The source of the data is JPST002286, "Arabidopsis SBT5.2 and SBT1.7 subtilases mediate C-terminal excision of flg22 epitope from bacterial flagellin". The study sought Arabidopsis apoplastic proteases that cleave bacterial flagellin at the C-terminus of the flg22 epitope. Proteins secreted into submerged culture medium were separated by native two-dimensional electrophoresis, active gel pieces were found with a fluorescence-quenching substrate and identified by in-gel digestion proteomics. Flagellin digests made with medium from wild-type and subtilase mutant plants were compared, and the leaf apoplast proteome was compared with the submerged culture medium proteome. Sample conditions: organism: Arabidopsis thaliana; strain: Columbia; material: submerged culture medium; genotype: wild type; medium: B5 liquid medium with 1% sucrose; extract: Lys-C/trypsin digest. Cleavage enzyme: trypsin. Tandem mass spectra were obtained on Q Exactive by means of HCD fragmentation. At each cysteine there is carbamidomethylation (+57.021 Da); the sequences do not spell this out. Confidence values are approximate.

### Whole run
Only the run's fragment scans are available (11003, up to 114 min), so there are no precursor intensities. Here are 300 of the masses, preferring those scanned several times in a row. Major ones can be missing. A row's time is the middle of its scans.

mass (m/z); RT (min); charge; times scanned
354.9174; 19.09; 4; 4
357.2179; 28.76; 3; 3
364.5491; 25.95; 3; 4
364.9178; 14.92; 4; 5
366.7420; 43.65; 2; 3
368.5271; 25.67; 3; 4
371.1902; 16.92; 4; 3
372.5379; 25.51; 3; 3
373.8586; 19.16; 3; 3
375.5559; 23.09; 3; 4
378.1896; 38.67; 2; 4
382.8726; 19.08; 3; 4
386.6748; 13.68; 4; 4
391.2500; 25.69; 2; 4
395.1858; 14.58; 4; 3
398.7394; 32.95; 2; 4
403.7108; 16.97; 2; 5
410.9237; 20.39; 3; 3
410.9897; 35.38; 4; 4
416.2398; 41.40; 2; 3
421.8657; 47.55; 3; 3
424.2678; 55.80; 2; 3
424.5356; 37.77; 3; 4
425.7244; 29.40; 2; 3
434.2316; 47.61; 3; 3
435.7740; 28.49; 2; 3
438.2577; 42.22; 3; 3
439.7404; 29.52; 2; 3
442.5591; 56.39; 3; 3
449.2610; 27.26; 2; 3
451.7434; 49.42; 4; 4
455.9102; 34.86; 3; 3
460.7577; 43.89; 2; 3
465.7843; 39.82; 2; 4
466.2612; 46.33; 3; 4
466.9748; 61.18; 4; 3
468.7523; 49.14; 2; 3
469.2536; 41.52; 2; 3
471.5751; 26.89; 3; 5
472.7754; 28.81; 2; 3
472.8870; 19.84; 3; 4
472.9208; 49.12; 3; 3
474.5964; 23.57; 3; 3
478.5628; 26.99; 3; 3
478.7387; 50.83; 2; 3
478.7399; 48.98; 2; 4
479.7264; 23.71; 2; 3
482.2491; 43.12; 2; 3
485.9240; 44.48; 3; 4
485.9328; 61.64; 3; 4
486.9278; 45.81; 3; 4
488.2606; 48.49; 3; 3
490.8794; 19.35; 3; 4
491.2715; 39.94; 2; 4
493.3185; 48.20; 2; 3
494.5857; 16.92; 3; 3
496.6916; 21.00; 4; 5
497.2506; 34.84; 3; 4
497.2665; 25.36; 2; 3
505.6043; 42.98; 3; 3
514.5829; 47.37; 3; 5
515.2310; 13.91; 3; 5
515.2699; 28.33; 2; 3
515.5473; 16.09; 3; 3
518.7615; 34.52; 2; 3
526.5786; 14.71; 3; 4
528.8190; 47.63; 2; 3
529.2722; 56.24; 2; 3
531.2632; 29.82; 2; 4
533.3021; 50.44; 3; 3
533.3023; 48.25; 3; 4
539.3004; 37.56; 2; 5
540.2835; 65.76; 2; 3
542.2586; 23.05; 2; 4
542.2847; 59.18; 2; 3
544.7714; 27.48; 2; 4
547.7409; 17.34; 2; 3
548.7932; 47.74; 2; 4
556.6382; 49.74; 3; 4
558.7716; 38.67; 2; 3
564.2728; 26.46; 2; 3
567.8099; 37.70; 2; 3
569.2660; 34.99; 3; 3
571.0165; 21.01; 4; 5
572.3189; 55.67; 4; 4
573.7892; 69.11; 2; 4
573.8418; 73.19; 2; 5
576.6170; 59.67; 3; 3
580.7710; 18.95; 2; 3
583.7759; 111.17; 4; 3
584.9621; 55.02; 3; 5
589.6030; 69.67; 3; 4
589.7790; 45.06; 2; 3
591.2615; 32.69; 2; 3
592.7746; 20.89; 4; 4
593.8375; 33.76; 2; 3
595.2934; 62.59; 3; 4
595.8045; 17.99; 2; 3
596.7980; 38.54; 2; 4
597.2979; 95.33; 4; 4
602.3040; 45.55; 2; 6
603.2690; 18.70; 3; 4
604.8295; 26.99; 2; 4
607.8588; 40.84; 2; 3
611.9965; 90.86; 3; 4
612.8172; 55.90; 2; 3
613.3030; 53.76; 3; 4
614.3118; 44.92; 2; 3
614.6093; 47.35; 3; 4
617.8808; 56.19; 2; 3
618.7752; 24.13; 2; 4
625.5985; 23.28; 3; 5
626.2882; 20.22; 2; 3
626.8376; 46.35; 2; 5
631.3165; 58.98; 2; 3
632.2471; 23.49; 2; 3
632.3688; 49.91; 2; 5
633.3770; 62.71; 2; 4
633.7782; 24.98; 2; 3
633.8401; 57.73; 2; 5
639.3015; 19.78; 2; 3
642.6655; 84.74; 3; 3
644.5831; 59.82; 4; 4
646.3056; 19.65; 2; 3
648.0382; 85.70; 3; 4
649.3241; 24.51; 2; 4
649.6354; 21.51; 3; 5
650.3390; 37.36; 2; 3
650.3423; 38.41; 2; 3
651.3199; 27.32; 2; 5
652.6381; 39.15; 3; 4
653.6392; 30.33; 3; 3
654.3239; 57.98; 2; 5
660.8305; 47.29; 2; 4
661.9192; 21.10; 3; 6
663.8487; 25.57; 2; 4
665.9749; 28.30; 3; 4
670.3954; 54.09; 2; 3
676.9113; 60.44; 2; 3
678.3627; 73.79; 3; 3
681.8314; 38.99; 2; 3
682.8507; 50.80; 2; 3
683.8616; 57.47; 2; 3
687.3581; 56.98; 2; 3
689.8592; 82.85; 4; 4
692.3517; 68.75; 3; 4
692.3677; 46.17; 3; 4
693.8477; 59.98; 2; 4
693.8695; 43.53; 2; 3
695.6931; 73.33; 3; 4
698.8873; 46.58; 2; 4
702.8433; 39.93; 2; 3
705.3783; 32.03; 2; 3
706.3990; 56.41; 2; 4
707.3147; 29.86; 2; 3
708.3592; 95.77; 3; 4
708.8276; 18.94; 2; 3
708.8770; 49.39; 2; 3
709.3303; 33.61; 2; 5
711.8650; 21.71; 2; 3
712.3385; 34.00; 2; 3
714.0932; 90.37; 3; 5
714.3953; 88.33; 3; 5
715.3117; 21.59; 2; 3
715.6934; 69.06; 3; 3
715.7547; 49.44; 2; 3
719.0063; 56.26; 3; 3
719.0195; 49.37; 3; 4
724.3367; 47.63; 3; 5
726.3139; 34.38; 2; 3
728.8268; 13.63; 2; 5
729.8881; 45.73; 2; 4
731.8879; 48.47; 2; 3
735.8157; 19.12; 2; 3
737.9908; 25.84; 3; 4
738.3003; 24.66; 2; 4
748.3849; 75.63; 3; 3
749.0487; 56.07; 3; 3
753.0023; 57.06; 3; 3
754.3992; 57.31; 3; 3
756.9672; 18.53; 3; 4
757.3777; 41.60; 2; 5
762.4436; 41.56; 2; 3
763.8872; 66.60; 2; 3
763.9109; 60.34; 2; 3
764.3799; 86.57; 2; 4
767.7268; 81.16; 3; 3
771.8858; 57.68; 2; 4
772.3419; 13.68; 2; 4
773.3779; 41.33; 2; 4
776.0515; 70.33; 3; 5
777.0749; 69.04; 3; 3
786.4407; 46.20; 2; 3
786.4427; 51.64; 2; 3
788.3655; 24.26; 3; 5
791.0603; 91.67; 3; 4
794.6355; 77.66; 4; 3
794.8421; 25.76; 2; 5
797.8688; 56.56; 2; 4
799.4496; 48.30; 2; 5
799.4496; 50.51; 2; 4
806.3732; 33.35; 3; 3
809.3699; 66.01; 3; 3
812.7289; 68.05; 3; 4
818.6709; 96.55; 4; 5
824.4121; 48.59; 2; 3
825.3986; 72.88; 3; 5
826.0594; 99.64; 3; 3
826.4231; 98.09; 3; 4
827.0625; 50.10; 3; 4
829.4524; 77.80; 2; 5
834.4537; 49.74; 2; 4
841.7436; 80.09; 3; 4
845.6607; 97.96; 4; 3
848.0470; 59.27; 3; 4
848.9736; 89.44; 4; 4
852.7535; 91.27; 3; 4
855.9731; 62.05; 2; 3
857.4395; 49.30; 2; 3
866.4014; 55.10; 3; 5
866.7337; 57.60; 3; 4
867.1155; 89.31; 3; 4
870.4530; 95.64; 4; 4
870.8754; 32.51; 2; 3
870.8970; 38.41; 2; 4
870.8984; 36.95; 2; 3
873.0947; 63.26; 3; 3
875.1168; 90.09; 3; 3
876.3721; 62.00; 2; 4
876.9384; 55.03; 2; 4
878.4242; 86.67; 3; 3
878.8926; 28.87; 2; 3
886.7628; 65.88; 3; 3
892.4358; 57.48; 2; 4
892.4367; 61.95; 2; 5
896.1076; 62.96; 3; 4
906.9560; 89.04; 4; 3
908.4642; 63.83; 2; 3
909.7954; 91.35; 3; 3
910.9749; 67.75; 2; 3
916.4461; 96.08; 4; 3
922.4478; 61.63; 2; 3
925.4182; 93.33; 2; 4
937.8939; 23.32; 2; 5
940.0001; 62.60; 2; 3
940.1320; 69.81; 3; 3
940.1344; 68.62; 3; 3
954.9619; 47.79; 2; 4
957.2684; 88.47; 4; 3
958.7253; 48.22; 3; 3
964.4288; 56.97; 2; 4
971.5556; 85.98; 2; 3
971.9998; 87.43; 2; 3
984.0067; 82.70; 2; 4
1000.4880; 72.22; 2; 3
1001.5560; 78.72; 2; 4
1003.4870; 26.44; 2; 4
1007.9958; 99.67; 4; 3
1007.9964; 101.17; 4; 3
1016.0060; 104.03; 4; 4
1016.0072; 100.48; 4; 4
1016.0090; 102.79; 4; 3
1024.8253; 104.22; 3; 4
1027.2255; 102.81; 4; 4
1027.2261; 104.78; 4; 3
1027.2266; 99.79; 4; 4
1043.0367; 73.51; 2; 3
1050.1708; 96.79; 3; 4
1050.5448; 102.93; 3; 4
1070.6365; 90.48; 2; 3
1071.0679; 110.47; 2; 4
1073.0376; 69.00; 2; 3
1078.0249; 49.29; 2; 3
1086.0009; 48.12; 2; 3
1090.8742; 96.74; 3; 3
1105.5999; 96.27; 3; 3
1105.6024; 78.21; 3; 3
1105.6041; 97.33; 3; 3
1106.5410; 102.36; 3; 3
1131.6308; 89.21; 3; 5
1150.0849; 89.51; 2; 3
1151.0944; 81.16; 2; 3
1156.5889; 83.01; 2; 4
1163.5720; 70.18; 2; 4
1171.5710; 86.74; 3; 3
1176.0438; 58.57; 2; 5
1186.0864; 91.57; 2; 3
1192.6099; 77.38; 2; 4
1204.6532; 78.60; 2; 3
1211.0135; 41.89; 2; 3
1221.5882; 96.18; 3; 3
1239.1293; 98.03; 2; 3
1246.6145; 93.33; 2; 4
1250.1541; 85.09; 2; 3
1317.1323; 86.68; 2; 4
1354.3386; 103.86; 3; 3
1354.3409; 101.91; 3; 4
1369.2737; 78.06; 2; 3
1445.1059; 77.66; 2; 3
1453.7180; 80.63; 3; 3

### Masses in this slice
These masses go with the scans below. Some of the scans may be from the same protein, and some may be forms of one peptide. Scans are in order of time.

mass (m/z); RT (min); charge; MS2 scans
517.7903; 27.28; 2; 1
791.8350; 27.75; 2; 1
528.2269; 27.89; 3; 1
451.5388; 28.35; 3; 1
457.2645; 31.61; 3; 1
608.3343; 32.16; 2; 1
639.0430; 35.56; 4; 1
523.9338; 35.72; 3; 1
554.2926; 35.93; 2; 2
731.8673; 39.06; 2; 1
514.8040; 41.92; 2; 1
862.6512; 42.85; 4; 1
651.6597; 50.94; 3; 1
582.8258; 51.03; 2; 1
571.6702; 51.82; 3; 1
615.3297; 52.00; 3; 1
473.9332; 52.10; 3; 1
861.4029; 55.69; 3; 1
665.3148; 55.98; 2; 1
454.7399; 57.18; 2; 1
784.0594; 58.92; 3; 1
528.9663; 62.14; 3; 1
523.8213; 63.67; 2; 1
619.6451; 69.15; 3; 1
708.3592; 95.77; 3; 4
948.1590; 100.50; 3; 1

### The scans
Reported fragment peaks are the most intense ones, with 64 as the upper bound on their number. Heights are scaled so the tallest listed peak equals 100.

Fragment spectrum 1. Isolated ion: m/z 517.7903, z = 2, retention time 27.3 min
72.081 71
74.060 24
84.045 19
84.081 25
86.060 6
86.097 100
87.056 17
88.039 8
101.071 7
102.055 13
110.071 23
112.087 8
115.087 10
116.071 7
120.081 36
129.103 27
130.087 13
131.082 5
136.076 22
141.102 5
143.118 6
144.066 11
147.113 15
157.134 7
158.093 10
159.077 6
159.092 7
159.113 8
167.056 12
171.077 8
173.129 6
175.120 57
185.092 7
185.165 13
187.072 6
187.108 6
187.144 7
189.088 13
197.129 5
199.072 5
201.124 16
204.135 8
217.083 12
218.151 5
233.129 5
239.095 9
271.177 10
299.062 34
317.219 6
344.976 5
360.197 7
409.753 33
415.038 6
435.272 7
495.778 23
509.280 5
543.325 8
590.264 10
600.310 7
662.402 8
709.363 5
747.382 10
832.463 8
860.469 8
Ions assigned:
175.120  y1
435.272  y3
662.402  y5
409.753  y6²⁺
217.083  b2
600.310  b5
747.382  b6
860.469  b7
158.093  y1-NH3
271.177  y2-NH3
199.072  b2-H2O
74.060  a1
189.088  a2
509.280  p-NH3²⁺
86.097  immonium L/I
87.056  immonium N
88.039  immonium D
112.087  immonium R-NH3
120.081  immonium F
Likeliest peptide: TDRNLFLR (secure)

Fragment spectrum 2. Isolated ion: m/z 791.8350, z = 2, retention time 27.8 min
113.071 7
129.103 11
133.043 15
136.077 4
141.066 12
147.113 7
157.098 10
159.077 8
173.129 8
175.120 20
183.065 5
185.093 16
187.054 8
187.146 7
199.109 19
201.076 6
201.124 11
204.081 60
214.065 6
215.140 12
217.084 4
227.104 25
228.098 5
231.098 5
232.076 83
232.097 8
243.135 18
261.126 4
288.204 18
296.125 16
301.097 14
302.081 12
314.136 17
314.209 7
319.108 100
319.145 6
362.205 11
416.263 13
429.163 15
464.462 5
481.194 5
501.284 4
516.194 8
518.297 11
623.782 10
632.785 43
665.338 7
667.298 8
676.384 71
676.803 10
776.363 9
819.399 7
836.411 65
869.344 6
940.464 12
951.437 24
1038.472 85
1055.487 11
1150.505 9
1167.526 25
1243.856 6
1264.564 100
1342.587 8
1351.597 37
Ions assigned:
175.120  y1
288.204  y2
416.263  y3
676.384  y5
836.411  y6
951.437  y7
1038.472  y8
1264.564  y10
632.785  y10²⁺
1351.597  y11
232.076  b2
319.108  b3
623.782  y10-H2O²⁺
667.298  y11-H2O²⁺
214.065  b2-H2O
301.097  b3-H2O
133.043  a1
204.081  a2
141.066  int. AS-H2O
157.098  int. SP-CO
159.077  int. AS
185.093  int. SP
199.109  int. PE-CO
217.084  int. ES
227.104  int. PE
261.126  int. PY
296.125  int. SPE-H2O
314.136  int. SPE
429.163  int. PESD
136.077  immonium Y
Likeliest peptide: CASPESDCPYQIR (secure)

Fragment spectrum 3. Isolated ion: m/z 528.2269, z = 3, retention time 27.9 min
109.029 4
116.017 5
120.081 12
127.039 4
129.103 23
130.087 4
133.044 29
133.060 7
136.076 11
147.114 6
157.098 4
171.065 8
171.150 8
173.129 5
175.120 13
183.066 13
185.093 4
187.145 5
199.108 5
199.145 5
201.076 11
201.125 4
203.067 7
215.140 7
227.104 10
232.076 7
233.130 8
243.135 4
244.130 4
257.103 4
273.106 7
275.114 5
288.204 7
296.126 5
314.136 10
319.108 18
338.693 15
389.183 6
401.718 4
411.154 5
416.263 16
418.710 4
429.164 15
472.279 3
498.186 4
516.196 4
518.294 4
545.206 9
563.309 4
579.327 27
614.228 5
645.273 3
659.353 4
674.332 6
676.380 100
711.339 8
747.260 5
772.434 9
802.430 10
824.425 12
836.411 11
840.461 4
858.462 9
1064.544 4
Same neutral mass as scan 2, at another charge and at about the same time. The peaks in common include scan 2's b2, b3, y1, y2, y3, y5 and y6.
Ions assigned:
175.120  y1
288.204  y2
416.263  y3
579.327  y4
676.380  y5
338.693  y5²⁺
836.411  y6
418.710  y6²⁺
232.076  b2
319.108  b3
545.206  b5
747.260  b7
659.353  y5-NH3
614.228  b6-H2O
133.044  a1
157.098  int. SP-CO
185.093  int. SP
199.108  int. PE-CO
203.067  int. SD
227.104  int. PE
296.126  int. SPE-H2O
314.136  int. SPE
389.183  int. PYQ
429.164  int. PESD
136.076  immonium Y
Likeliest peptide: CASPESDCPYQIR (secure)

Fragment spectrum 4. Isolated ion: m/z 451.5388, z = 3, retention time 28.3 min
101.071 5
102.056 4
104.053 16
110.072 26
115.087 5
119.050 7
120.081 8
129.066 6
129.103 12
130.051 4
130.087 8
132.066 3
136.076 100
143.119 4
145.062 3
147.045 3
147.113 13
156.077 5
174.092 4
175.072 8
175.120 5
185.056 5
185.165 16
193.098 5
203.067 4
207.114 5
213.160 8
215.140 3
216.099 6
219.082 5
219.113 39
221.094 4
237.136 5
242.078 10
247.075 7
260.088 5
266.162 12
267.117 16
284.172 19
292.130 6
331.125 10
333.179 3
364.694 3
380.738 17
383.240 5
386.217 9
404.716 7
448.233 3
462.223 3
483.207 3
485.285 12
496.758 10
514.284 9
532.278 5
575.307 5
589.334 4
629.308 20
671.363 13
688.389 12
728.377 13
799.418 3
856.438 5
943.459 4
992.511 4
Ions assigned:
147.113  y1
284.172  y2
383.240  y3
514.284  y4
629.308  y5
728.377  y6
364.694  y6²⁺
799.418  y7
856.438  y8
943.459  y9
129.103  y1-H2O
130.087  y1-NH3
266.162  y2-H2O
267.117  a2
145.062  int. SG
175.072  int. DS-CO
185.056  int. DS-H2O
203.067  int. DS
216.099  int. SGA
219.082  int. MD-CO
237.136  int. VH
242.078  int. DSG-H2O
247.075  int. MD
260.088  int. DSG
331.125  int. DSGA
104.053  immonium M
110.072  immonium H
136.076  immonium Y
Likeliest peptide: YMDSGAVDMVHK (secure)
Probably mixed in: AGYAPSHWVGPGR, charge 3, m/z 452.23; its peaks: b2 129.066, y1 175.120, b3 292.130, y4 386.217, y5 485.285, y6 671.363, y9 992.511

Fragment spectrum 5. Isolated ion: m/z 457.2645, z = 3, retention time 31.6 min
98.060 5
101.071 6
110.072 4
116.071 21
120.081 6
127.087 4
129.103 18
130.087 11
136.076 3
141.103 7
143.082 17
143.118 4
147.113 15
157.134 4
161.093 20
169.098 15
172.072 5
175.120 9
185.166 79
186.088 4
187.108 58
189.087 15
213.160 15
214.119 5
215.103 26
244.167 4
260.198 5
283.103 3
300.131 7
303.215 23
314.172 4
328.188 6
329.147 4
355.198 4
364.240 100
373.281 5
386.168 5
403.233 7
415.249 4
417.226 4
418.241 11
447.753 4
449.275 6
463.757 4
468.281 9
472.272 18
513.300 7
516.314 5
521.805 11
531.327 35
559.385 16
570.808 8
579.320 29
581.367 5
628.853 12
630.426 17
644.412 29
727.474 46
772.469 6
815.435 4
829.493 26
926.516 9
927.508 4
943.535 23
Ions assigned:
147.113  y1
303.215  y2
418.241  y3
531.327  y4
644.412  y5
772.469  y6
829.493  y7
415.249  y7²⁺
943.535  y8
472.272  y8²⁺
521.805  y9²⁺
579.320  y10²⁺
628.853  y11²⁺
213.160  b2
328.188  b3
129.103  y1-H2O
130.087  y1-NH3
926.516  y8-NH3
463.757  y8-NH3²⁺
570.808  y10-NH3²⁺
185.166  a2
172.072  int. NG
186.088  int. GQ
187.108  int. VD-CO
214.119  int. VN
215.103  int. VD
300.131  int. NGQ
314.172  int. VDV
329.147  int. DVN
386.168  int. DVNG
101.071  immonium Q
Likeliest peptide: IVDVNGQILDRK (secure)

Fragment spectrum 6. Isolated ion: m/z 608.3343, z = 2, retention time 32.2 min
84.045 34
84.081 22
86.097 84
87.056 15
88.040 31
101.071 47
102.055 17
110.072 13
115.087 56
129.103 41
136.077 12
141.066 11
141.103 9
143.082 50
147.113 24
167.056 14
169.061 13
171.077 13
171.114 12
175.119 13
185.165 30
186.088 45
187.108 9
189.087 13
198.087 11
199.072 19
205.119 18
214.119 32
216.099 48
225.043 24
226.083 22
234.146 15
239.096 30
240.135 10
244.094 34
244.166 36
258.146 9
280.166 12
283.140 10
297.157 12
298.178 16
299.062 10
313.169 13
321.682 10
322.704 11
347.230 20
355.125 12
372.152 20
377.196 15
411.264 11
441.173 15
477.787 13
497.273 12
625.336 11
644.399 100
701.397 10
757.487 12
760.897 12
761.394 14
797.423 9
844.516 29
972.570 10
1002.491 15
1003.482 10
Ions assigned:
147.113  y1
234.146  y2
347.230  y3
644.399  y6
322.704  y6²⁺
757.487  y7
844.516  y8
972.570  y9
244.094  b2
372.152  b3
129.103  y1-H2O
477.787  y9-H2O²⁺
226.083  b2-H2O
355.125  b3-NH3
441.173  b4-H2O
87.056  a1
216.099  a2
280.166  int. SIP-H2O
298.178  int. SIP
411.264  int. IPTV
84.045  immonium E-H2O
84.081  immonium K-NH3
86.097  immonium L/I
101.071  immonium Q
102.055  immonium E
Likeliest peptide: NEQSIPTVLSK (secure)

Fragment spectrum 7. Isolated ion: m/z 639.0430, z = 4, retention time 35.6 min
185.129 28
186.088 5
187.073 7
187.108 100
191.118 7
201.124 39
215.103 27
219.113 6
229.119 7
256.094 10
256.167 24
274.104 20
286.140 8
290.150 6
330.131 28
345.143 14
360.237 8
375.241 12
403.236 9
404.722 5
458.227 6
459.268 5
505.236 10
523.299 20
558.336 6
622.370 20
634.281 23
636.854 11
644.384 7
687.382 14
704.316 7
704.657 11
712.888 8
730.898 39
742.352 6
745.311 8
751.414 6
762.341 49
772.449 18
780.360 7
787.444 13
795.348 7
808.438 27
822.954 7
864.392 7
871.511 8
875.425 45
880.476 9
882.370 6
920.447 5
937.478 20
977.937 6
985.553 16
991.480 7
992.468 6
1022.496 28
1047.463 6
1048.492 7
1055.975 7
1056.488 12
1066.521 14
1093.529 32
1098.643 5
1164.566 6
Ions assigned:
360.237  y3
523.299  y4
622.370  y5
751.414  y6
808.438  y7
404.722  y7²⁺
937.478  y8
1066.521  y9
977.937  y17²⁺
1055.975  y19²⁺
704.316  y19³⁺
780.360  y21³⁺
215.103  b2
330.131  b3
920.447  y8-NH3
1047.463  y19-NH3²⁺
187.108  a2
286.140  int. DIG
704.657  y19³⁺ iso1
Likeliest peptide: DVDIGVNDHGTNSYEEGEVYGRK (secure)

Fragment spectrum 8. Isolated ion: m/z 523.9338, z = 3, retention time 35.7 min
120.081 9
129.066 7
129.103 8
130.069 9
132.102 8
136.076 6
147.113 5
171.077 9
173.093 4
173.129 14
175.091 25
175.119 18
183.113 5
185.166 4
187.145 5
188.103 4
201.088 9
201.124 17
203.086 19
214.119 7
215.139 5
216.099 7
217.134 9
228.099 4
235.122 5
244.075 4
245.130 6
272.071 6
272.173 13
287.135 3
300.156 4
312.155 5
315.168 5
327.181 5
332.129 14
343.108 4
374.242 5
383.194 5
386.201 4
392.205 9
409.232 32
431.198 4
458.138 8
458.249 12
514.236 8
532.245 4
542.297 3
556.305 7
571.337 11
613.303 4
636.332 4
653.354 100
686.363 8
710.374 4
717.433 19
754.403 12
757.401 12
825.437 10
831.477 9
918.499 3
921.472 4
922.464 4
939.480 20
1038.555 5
Ions assigned:
175.119  y1
409.232  y3
556.305  y4
653.354  y5
327.181  y5²⁺
754.403  y6
825.437  y7
939.480  y8
1038.555  y9
203.086  b2
332.129  b3
431.198  b4
532.245  b5
392.205  y3-NH3
636.332  y5-NH3
921.472  y8-H2O
922.464  y8-NH3
514.236  b5-H2O
613.303  b6-H2O
175.091  a2
173.093  int. AT
173.129  int. VT-CO
183.113  int. VT-H2O
201.088  int. AE
201.124  int. VT
214.119  int. VN
217.134  int. PF-CO
235.122  int. PH
245.130  int. PF
287.135  int. NAT
300.156  int. AEV
315.168  int. TVN
120.081  immonium F
Likeliest peptide: MAEVTVNATPFPHR (secure)

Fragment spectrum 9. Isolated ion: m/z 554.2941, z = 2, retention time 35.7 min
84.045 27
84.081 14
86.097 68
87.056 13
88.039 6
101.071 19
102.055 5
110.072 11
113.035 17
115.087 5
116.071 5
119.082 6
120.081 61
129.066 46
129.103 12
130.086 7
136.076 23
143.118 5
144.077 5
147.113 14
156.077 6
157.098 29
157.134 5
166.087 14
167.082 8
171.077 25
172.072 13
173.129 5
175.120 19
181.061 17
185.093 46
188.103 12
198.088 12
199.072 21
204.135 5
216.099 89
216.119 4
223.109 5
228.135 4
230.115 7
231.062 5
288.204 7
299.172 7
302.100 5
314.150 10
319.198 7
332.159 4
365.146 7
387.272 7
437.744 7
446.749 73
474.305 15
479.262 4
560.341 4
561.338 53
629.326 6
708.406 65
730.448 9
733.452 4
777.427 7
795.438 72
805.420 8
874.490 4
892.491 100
Ions assigned:
175.120  y1
288.204  y2
387.272  y3
474.305  y4
561.338  y5
708.406  y6
795.438  y7
892.491  y8
446.749  y8²⁺
216.099  b2
777.427  y7-H2O
437.744  y8-H2O²⁺
198.088  b2-H2O
199.072  b2-NH3
188.103  a2
157.098  int. PS-CO
167.082  int. PS-H2O
185.093  int. PS
314.150  int. PSF-H2O
332.159  int. PSF
86.097  immonium L/I
87.056  immonium N
120.081  immonium F
Likeliest peptide: TNPSFSSVLR (secure)

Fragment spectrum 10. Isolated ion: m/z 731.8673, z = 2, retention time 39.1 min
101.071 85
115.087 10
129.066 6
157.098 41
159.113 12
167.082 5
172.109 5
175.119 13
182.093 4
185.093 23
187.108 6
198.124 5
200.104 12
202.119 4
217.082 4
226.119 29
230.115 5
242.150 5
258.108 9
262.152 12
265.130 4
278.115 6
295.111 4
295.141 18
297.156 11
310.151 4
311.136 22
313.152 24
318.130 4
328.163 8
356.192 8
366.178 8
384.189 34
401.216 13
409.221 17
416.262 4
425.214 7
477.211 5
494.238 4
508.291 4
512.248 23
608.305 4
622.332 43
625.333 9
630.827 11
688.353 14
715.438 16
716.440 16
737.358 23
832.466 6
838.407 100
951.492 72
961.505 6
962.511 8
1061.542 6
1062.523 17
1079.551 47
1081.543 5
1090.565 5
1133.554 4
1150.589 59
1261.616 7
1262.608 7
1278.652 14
Ions assigned:
175.119  y1
262.152  y2
409.221  y3
508.291  y4
622.332  y5
737.358  y6
838.407  y7
951.492  y8
1079.551  y9
1150.589  y10
1278.652  y11
688.353  y12²⁺
185.093  b2
313.152  b3
384.189  b4
512.248  b5
625.333  b6
1061.542  y9-H2O
1062.523  y9-NH3
1133.554  y10-NH3
1261.616  y11-NH3
630.827  y11-H2O²⁺
167.082  b2-H2O
295.141  b3-H2O
366.178  b4-H2O
494.238  b5-H2O
608.305  b6-NH3
157.098  a2
356.192  a4
172.109  int. QA-CO
198.124  int. PQ-CO
200.104  int. QA
217.082  int. TD
226.119  int. PQ
242.150  int. QI
297.156  int. PQA
328.163  int. QAQ
425.214  int. PQAQ
101.071  immonium Q
Likeliest peptide: SPQAQITDNVFSR (secure)

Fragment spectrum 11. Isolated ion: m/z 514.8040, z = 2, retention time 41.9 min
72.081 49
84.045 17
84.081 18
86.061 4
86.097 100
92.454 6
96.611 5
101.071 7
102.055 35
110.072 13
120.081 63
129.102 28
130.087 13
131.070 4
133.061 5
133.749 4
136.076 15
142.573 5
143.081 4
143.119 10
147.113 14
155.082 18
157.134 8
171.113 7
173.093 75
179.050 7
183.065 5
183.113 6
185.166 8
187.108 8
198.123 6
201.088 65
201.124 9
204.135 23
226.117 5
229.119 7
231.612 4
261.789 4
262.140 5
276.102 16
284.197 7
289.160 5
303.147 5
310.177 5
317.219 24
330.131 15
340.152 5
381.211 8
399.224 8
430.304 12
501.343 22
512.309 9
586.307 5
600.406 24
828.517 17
Ions assigned:
147.113  y1
204.135  y2
317.219  y3
430.304  y4
501.343  y5
600.406  y6
828.517  y8
201.088  b2
330.131  b3
129.102  y1-H2O
130.087  y1-NH3
187.108  y2-NH3
173.093  a2
143.119  int. VA-CO
171.113  int. VA
201.124  int. EV-CO
229.119  int. EV
284.197  int. VAL
399.224  int. EVVA
72.081  immonium V
84.045  immonium E-H2O
84.081  immonium K-NH3
86.097  immonium L/I
102.055  immonium E
Likeliest peptide: AEEVVALLGK (secure)

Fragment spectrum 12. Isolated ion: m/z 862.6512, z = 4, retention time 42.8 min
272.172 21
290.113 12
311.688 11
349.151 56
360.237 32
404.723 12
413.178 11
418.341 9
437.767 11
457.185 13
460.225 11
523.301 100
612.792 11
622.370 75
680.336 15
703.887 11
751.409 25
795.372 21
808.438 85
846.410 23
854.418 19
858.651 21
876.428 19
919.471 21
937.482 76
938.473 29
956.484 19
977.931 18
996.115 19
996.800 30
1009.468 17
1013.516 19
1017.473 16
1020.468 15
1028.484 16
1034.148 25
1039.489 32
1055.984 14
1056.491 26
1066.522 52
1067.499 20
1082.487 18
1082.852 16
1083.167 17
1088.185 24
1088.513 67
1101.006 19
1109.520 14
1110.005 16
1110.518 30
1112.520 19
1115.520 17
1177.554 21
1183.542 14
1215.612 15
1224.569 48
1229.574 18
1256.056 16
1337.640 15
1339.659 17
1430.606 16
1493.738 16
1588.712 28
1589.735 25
Relative to scan 7, the neutral mass is about 894.43 Da heavier. Recurring here: scan 7's y5, y6, y7, y7²⁺, y8, y9, y17²⁺ and y19²⁺. Moved by the same mass: scan 7's b2 to 1109.520 (b9 here), b3 to 1224.569 (b10 here).
Ions assigned:
360.237  y3
523.301  y4
622.370  y5
311.688  y5²⁺
751.409  y6
808.438  y7
404.723  y7²⁺
937.482  y8
1066.522  y9
1229.574  y10
1588.712  y14
977.931  y17²⁺
1055.984  y19²⁺
1112.520  y20²⁺
996.115  y26³⁺
1088.185  y28³⁺
349.151  b3
1109.520  b9
1224.569  b10
612.792  b10²⁺
1337.640  b11
1493.738  b13
1009.468  b18²⁺
1110.005  b20²⁺
1256.056  b22²⁺
919.471  y8-H2O
1101.006  b20-H2O²⁺
1056.491  y19²⁺ iso1
1088.513  y28³⁺ iso1
Likeliest peptide: NAYLNYRDVDIGVNDHGTNSYEEGEVYGRK (secure)

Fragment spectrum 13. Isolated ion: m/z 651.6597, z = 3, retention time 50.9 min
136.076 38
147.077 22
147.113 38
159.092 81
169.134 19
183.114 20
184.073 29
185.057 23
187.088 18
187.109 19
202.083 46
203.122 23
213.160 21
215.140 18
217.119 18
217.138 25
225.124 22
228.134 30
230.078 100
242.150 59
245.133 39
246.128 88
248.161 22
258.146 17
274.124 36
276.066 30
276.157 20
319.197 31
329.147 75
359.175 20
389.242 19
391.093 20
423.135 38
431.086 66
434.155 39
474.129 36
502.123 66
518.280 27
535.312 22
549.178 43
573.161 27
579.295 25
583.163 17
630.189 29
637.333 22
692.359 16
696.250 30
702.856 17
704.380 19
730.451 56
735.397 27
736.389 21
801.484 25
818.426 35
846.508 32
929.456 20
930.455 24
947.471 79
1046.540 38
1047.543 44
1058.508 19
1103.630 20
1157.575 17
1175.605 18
Ions assigned:
147.113  y1
276.157  y2
389.242  y3
518.280  y4
704.380  y6
818.426  y7
947.471  y8
242.150  b2
692.359  b6
258.146  y2-H2O
929.456  y8-H2O
930.455  y8-NH3
1058.508  y9-NH3
225.124  b2-NH3
136.076  immonium Y
159.092  immonium W
Likeliest peptide: IQYSVTWQENSVEIEK (secure)

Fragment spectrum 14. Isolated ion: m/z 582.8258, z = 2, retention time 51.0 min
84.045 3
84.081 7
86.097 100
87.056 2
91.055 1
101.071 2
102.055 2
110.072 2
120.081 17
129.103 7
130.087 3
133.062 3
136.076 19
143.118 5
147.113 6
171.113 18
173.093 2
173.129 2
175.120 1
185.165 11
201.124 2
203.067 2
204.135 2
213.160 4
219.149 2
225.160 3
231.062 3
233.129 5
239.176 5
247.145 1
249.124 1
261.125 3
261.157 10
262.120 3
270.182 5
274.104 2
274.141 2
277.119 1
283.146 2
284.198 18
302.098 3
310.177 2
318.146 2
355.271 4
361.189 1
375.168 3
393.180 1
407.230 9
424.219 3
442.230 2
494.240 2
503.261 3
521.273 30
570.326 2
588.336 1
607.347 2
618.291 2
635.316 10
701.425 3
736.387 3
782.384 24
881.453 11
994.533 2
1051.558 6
Ions assigned:
147.113  y1
204.135  y2
261.157  y3
424.219  y4
521.273  y5
635.316  y6
782.384  y7
881.453  y8
994.533  y9
1051.558  y10
171.113  b2
284.198  b3
129.103  y1-H2O
130.087  y1-NH3
618.291  y6-NH3
143.118  a2
185.165  int. LV-CO
213.160  int. LV
219.149  int. VF-CO
233.129  int. PY-CO
247.145  int. VF
261.125  int. PY
262.120  int. FN
270.182  int. GLV
318.146  int. PYG
361.189  int. VFN
375.168  int. NPY
84.081  immonium K-NH3
86.097  immonium L/I
87.056  immonium N
120.081  immonium F
136.076  immonium Y
Likeliest peptide: IGLVFNPYGGK (secure)

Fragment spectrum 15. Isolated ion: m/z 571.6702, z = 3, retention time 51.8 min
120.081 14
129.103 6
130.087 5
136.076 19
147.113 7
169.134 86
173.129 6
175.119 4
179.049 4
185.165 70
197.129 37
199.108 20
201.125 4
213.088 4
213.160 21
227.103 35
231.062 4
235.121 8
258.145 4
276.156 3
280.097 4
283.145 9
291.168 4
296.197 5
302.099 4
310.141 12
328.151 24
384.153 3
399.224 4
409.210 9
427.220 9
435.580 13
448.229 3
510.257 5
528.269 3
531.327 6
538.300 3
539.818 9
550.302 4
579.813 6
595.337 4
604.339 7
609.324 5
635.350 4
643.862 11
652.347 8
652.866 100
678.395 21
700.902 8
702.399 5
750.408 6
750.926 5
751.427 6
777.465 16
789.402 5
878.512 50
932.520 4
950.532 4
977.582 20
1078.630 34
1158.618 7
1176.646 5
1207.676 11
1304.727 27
Ions assigned:
147.113  y1
276.156  y2
531.327  y4
678.395  y5
777.465  y6
878.512  y7
977.582  y8
1078.630  y9
539.818  y9²⁺
1207.676  y10
604.339  y10²⁺
1304.727  y11
652.866  y11²⁺
702.399  y12²⁺
750.926  y13²⁺
213.160  b2
129.103  y1-H2O
130.087  y1-NH3
258.145  y2-H2O
595.337  y10-H2O²⁺
643.862  y11-H2O²⁺
185.165  a2
169.134  int. VP-CO
173.129  int. TV-CO
197.129  int. VP
199.108  int. PE-CO
201.125  int. TV
227.103  int. PE
296.197  int. VPV
310.141  int. PET-H2O
328.151  int. PET
427.220  int. VPET
528.269  int. PETVT
120.081  immonium F
751.427  y13²⁺ iso1
Likeliest peptide: LVPVPETVTVFRVEK (secure)

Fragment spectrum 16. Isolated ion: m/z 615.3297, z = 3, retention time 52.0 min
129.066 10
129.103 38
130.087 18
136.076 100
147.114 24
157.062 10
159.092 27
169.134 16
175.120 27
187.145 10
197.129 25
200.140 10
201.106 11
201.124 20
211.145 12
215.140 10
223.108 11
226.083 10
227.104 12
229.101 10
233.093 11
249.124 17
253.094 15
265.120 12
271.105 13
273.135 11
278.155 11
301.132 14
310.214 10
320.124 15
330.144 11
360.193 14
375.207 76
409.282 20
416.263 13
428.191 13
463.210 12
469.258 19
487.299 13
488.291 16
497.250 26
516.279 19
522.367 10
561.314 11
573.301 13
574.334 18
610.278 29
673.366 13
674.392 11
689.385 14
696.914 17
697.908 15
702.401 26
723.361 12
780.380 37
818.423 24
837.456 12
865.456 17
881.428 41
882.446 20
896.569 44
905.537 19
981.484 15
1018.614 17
Ions assigned:
147.114  y1
278.155  y2
375.207  y3
488.291  y4
896.569  y8
696.914  y12²⁺
129.103  y1-H2O
130.087  y1-NH3
271.105  b4-H2O
310.214  int. PLV
360.193  int. YPV
409.282  int. PLVV
497.250  int. PVYH
522.367  int. PLVVI
136.076  immonium Y
Likeliest peptide: GGSSYPVYHPLVVIPMK (probable)

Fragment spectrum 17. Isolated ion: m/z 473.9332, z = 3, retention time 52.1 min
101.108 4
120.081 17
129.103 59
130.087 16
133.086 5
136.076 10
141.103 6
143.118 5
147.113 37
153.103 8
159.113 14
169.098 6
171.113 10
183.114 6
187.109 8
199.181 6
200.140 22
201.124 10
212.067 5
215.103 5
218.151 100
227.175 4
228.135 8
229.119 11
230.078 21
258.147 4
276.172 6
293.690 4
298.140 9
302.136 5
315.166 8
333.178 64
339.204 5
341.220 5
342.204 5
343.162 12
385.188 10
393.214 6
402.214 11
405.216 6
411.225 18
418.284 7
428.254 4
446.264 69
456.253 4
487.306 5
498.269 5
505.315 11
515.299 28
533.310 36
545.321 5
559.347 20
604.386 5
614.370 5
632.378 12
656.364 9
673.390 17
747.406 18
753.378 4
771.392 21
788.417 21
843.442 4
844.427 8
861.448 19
Ions assigned:
147.113  y1
218.151  y2
333.178  y3
446.264  y4
559.347  y5
673.390  y6
788.417  y7
276.172  b2
533.310  b5
632.378  b6
747.406  b7
861.448  b8
129.103  y1-H2O
130.087  y1-NH3
200.140  y2-H2O
201.124  y2-NH3
315.166  y3-H2O
428.254  y4-H2O
656.364  y6-NH3
771.392  y7-NH3
515.299  b5-H2O
614.370  b6-H2O
843.442  b8-H2O
844.427  b8-NH3
101.108  a1
505.315  a5
604.386  a6
143.118  int. GL-CO
159.113  int. SV-CO
169.098  int. SV-H2O
171.113  int. GL
187.109  int. SV
199.181  int. LI-CO
215.103  int. VD
227.175  int. LI
228.135  int. NL
229.119  int. ID
230.078  int. DN
258.147  int. GLS
302.136  int. SVD
341.220  int. NLI
342.204  int. LID
343.162  int. DNL
405.216  int. FGLS
120.081  immonium F
Likeliest peptide: KFGLSVDNLIDAK (secure)

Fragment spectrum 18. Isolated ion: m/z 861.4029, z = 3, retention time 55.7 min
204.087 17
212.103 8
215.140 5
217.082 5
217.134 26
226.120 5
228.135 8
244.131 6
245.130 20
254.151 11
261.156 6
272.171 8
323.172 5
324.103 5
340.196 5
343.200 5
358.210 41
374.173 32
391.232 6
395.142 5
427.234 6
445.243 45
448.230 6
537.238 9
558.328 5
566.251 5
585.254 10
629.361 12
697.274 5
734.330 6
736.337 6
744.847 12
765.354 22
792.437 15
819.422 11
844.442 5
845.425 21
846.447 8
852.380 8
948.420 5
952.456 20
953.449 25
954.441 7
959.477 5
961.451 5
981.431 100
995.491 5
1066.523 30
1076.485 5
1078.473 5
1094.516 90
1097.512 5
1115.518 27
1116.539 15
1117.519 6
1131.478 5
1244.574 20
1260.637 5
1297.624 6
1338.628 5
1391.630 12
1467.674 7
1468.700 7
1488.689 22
Ions assigned:
261.156  y2
358.210  y3
445.243  y4
558.328  y5
629.361  y6
792.437  y7
952.456  y8
1115.518  y9
1244.574  y10
1391.630  y11
1488.689  y12
744.847  y12²⁺
448.230  b3
765.354  b6
852.380  b7
981.431  b8
1094.516  b9
1338.628  b11
1467.674  b12
734.330  b12²⁺
244.131  y2-NH3
340.196  y3-H2O
427.234  y4-H2O
1097.512  y9-H2O
736.337  y12-NH3²⁺
374.173  b6-H2O²⁺
1076.485  b9-H2O
1066.523  a9
212.103  int. PN
217.082  int. TD
217.134  int. PF-CO
245.130  int. PF
324.103  int. YC
395.142  int. CYA
537.238  int. PFEY
Likeliest peptide: RYQTTDSELPFEYCYALSPNK (secure)

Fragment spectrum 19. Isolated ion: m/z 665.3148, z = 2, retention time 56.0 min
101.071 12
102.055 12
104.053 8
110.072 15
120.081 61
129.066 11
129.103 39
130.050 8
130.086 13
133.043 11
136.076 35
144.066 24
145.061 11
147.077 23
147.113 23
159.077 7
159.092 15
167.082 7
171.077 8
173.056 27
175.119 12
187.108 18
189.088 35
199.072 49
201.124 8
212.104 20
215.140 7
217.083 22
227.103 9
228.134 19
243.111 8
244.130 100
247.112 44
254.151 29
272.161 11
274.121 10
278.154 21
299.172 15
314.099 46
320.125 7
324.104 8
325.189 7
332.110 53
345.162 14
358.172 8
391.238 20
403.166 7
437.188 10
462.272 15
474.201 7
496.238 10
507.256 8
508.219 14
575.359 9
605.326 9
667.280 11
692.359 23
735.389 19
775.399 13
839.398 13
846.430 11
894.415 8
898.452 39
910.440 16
Ions assigned:
147.113  y1
278.154  y2
391.238  y3
462.272  y4
575.359  y5
735.389  y6
898.452  y7
217.083  b2
332.110  b3
129.103  y1-H2O
130.086  y1-NH3
199.072  b2-H2O
314.099  b3-H2O
189.088  a2
345.162  int. CLA
437.188  int. YCL
508.219  int. YCLA
104.053  immonium M
133.043  immonium C(cam)
136.076  immonium Y
Likeliest peptide: DTDVYCLAIMK via the M+1 peak (secure)

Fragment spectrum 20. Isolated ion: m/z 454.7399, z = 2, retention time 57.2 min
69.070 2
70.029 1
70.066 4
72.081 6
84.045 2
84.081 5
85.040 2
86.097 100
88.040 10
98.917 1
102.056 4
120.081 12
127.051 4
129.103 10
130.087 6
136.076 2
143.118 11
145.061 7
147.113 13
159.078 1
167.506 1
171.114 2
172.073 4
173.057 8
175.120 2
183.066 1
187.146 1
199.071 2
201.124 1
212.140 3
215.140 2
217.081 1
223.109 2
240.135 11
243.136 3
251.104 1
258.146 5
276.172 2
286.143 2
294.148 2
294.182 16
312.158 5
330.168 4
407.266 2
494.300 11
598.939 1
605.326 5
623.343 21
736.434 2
Ions assigned:
147.113  y1
294.182  y2
407.266  y3
494.300  y4
623.343  y5
736.434  y6
173.057  b2
286.143  b3
129.103  y1-H2O
130.087  y1-NH3
276.172  y2-H2O
605.326  y5-H2O
88.040  a1
145.061  a2
258.146  a3
143.118  int. GI-CO
171.114  int. GI
199.071  int. ES-H2O
201.124  int. SL
215.140  int. IE-CO
217.081  int. ES
243.136  int. IE
312.158  int. IES-H2O
330.168  int. IES
84.045  immonium E-H2O
84.081  immonium K-NH3
86.097  immonium L/I
102.056  immonium E
120.081  immonium F
Likeliest peptide: DGIESLFK (secure)

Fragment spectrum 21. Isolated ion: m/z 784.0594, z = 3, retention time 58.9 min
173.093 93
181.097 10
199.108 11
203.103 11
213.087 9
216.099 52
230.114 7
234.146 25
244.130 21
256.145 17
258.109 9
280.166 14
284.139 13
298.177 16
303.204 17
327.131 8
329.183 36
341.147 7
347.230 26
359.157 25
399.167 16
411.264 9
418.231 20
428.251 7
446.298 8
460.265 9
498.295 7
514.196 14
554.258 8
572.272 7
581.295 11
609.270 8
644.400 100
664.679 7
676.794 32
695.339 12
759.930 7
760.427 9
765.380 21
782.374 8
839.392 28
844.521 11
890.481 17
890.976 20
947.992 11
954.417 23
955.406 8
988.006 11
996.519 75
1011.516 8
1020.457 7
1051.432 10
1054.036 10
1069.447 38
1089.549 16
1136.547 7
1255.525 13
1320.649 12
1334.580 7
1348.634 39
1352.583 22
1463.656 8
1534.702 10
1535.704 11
Against scan 6, this peptide measures about 1134.50 Da heavier. Recurring here: that scan's y2, y3, y6 and y8.
Ions assigned:
234.146  y2
347.230  y3
446.298  y4
644.400  y6
844.521  y8
890.481  y15²⁺
947.992  y16²⁺
996.519  y17²⁺
1054.036  y18²⁺
1089.549  y19²⁺
173.093  b2
244.130  b3
359.157  b4
988.006  y17-NH3²⁺
341.147  b4-H2O
258.109  int. AAD
280.166  int. SIP-H2O
298.177  int. SIP
327.131  int. PDN
411.264  int. IPTV
498.295  int. PTVLS
890.976  y15²⁺ iso1
Likeliest peptide: TAADPDNFFRNEQSIPTVLSK (secure)
Probably mixed in: SQLVGGLTGGEPWDDGSNYDGVK, charge 3, m/z 784.36; its peaks: b2 216.099, y3 303.204, b3 329.183, y4 418.231, b4 428.251, y5 581.295, y6 695.339, y7 782.374, y8 839.392, y9 954.417, y10 1069.447, y11 1255.525, y12 1352.583

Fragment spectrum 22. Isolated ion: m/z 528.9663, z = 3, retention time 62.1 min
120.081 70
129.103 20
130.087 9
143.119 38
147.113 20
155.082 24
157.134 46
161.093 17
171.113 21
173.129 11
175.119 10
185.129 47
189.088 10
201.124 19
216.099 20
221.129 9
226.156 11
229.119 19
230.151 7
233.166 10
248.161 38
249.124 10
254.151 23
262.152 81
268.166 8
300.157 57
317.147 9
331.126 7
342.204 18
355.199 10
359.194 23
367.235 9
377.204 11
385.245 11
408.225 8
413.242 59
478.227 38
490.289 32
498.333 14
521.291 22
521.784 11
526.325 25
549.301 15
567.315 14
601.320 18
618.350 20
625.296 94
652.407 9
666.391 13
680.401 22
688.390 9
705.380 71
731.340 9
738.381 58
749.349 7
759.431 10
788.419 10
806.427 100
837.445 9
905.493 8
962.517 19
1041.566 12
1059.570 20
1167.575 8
Ions assigned:
147.113  y1
248.161  y2
377.204  y3
490.289  y4
618.350  y5
705.380  y6
806.427  y7
905.493  y8
962.517  y9
1059.570  y10
185.129  b2
413.242  b4
526.325  b5
680.401  b7
129.103  y1-H2O
130.087  y1-NH3
230.151  y2-H2O
359.194  y3-H2O
601.320  y5-NH3
788.419  y7-H2O
1041.566  y10-H2O
157.134  a2
385.245  a4
498.333  a5
652.407  a7
155.082  int. PG
161.093  int. TS-CO
173.129  int. VT-CO
189.088  int. TS
201.124  int. VT
216.099  int. SQ
229.119  int. LD
254.151  int. PGV
268.166  int. LPG
300.157  int. ALD
317.147  int. TSQ
342.204  int. LDL
355.199  int. PGVT
367.235  int. LPGV
Likeliest peptide: IALDLPGVTSQLETK (secure)
Probably mixed in: GLFTSDQVLFTDSR, charge 3, m/z 529.27; its peaks: b2 171.113, y1 175.119, y2 262.152, y4 478.227, y5 625.296, y6 738.381, b7 749.349, y7 837.445, y10 1167.575

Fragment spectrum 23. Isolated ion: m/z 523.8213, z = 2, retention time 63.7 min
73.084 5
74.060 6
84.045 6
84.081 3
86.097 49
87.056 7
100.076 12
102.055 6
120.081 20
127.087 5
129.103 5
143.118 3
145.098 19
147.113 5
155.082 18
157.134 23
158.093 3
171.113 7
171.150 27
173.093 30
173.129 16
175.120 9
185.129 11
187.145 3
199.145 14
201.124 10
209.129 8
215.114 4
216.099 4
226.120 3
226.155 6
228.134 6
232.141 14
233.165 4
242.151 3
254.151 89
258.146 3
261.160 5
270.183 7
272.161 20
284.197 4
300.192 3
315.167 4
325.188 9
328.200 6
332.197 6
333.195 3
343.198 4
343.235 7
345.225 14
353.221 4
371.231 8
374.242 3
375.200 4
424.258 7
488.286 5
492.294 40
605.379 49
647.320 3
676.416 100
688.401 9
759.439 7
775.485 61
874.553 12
Ions assigned:
175.120  y1
232.141  y2
345.225  y3
492.294  y4
605.379  y5
676.416  y6
775.485  y7
874.553  y8
173.093  b2
272.161  b3
371.231  b4
158.093  y1-NH3
215.114  y2-NH3
328.200  y3-NH3
155.082  b2-H2O
254.151  b3-H2O
353.221  b4-H2O
424.258  b5-H2O
145.098  a2
343.235  a4
143.118  int. VA-CO
157.134  int. AL-CO
171.113  int. VA
171.150  int. VV-CO
173.129  int. TV-CO
185.129  int. AL
199.145  int. VV
201.124  int. TV
233.165  int. LF-CO
261.160  int. LF
270.183  int. VVA
284.197  int. VAL
300.192  int. TVV
332.197  int. ALF
374.242  int. LFL
74.060  immonium T
86.097  immonium L/I
120.081  immonium F
Likeliest peptide: ATVVALFLGR (secure)

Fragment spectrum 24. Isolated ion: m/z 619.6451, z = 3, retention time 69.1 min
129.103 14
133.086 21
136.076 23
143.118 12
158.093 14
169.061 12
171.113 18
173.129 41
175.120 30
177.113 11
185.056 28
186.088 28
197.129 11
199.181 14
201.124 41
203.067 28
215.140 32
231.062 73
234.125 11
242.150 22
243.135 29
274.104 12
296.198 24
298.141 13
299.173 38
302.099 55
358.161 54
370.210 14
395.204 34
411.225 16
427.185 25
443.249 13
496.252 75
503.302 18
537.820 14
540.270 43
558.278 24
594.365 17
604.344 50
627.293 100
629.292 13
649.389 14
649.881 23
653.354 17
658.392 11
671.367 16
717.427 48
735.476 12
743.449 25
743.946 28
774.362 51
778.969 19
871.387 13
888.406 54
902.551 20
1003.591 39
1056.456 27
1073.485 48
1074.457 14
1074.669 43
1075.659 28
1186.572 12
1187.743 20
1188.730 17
Ions assigned:
175.120  y1
395.204  y3
496.252  y4
627.293  y5
774.362  y6
888.406  y7
1073.485  y9
1186.572  y10
243.135  b2
358.161  b3
558.278  b5
671.367  b6
158.093  y1-NH3
1056.456  y9-NH3
540.270  b5-H2O
653.354  b6-H2O
215.140  a2
299.173  int. IGQ
136.076  immonium Y
Likeliest peptide: IEDISIIGQNFMTGYR (secure)

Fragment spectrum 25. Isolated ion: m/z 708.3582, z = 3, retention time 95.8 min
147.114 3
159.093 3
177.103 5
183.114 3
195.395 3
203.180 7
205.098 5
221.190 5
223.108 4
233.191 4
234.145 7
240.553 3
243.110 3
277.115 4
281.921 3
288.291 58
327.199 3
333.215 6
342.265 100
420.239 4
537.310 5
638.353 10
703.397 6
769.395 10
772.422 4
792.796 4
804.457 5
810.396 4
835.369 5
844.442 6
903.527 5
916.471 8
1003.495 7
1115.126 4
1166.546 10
Ions assigned:
147.114  y1
234.145  y2
333.215  y3
537.310  y5
638.353  y6
769.395  y7
916.471  y8
1003.495  y9
1166.546  y10
205.098  b2
844.442  b8
177.103  a2
Likeliest peptide: GFLNQANVLYSFMTGFVSK (secure)

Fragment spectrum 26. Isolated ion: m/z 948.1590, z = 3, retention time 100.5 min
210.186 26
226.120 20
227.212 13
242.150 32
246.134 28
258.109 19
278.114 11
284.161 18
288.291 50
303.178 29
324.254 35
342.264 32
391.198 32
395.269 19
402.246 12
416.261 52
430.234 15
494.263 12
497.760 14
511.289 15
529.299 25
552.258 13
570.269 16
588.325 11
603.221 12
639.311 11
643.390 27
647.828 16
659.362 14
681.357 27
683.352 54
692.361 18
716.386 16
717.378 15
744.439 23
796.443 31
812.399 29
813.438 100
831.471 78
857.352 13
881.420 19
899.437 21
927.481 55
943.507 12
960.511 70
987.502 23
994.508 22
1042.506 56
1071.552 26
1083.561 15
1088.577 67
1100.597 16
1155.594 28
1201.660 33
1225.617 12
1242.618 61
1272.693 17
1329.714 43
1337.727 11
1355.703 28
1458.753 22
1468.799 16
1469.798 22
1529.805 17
Ions assigned:
402.246  y3
588.325  y4
659.362  y5
716.386  y6
813.438  y7
927.481  y8
1042.506  y9
1155.594  y10
1242.618  y11
1355.703  y12
1468.799  y13
430.234  b4
529.299  b5
692.361  b6
284.161  b3-H2O
511.289  b5-H2O
226.120  int. PGA
391.198  int. QVY
570.269  int. PGAWSA
1469.798  y13 iso1
Likeliest peptide: STIQVYPGAWSAILISLDNPGAWNLR (probable)

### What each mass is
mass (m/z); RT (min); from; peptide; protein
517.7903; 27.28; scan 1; TDRNLFLR; At4g20840
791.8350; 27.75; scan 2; CASPESDCPYQIR; APF1
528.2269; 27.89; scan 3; CASPESDCPYQIR; APF1
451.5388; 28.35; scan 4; YMDSGAVDMVHK; At4g20840 (or a close relative)
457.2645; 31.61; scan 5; IVDVNGQILDRK; At4g20840
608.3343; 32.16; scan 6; NEQSIPTVLSK; At4g20840
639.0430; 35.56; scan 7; DVDIGVNDHGTNSYEEGEVYGRK; At4g20840
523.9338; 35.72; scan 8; MAEVTVNATPFPHR; At4g20840
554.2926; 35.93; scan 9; TNPSFSSVLR; At4g20840
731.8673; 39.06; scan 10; SPQAQITDNVFSR; At4g20840
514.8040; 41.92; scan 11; AEEVVALLGK; At4g20840
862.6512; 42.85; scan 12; NAYLNYRDVDIGVNDHGTNSYEEGEVYGRK; At4g20840
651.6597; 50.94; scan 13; IQYSVTWQENSVEIEK; At4g20840
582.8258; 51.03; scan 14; IGLVFNPYGGK; At4g20840 (or a close relative)
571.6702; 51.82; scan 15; LVPVPETVTVFRVEK; At4g20840
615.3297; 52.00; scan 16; GGSSYPVYHPLVVIPMK; APF1
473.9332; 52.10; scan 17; KFGLSVDNLIDAK; At4g20840
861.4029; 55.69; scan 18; RYQTTDSELPFEYCYALSPNK; APF1
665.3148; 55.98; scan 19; DTDVYCLAIMK via the M+1 peak; APF1
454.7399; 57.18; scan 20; DGIESLFK; At4g20840
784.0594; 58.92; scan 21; TAADPDNFFRNEQSIPTVLSK; At4g20840
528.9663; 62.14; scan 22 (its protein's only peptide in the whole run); IALDLPGVTSQLETK; pilQ (rests on one peptide)
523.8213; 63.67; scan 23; ATVVALFLGR; At4g20840
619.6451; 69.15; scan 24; IEDISIIGQNFMTGYR; APF1
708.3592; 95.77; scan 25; GFLNQANVLYSFMTGFVSK; At4g20840
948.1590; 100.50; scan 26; STIQVYPGAWSAILISLDNPGAWNLR; SKU5

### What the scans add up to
- Scans 1, 4, 5, 6, 7, 8, 9, 10, 11, 12, 13, 14, 15, 17, 20, 21, 23 and 25: 18 peptides of Berberine bridge enzyme-like 21 (At4g20840, Q9SVG3, Arabidopsis thaliana). These scans cover residues 48-70, 201-225, 253-279, 287-294, 310-329, 392-399, 407-431, 437-471, 475-504 and 518-538 of its 539 residues. 2 of the peptides could also come from a close relative.
- Scans 2, 3, 16, 18, 19 and 24: 5 peptides of Aspartyl protease family protein 1 (APF1, Q8VYV9, Arabidopsis thaliana). These scans cover residues 178-190, 355-375 and 389-432 of its 513 residues.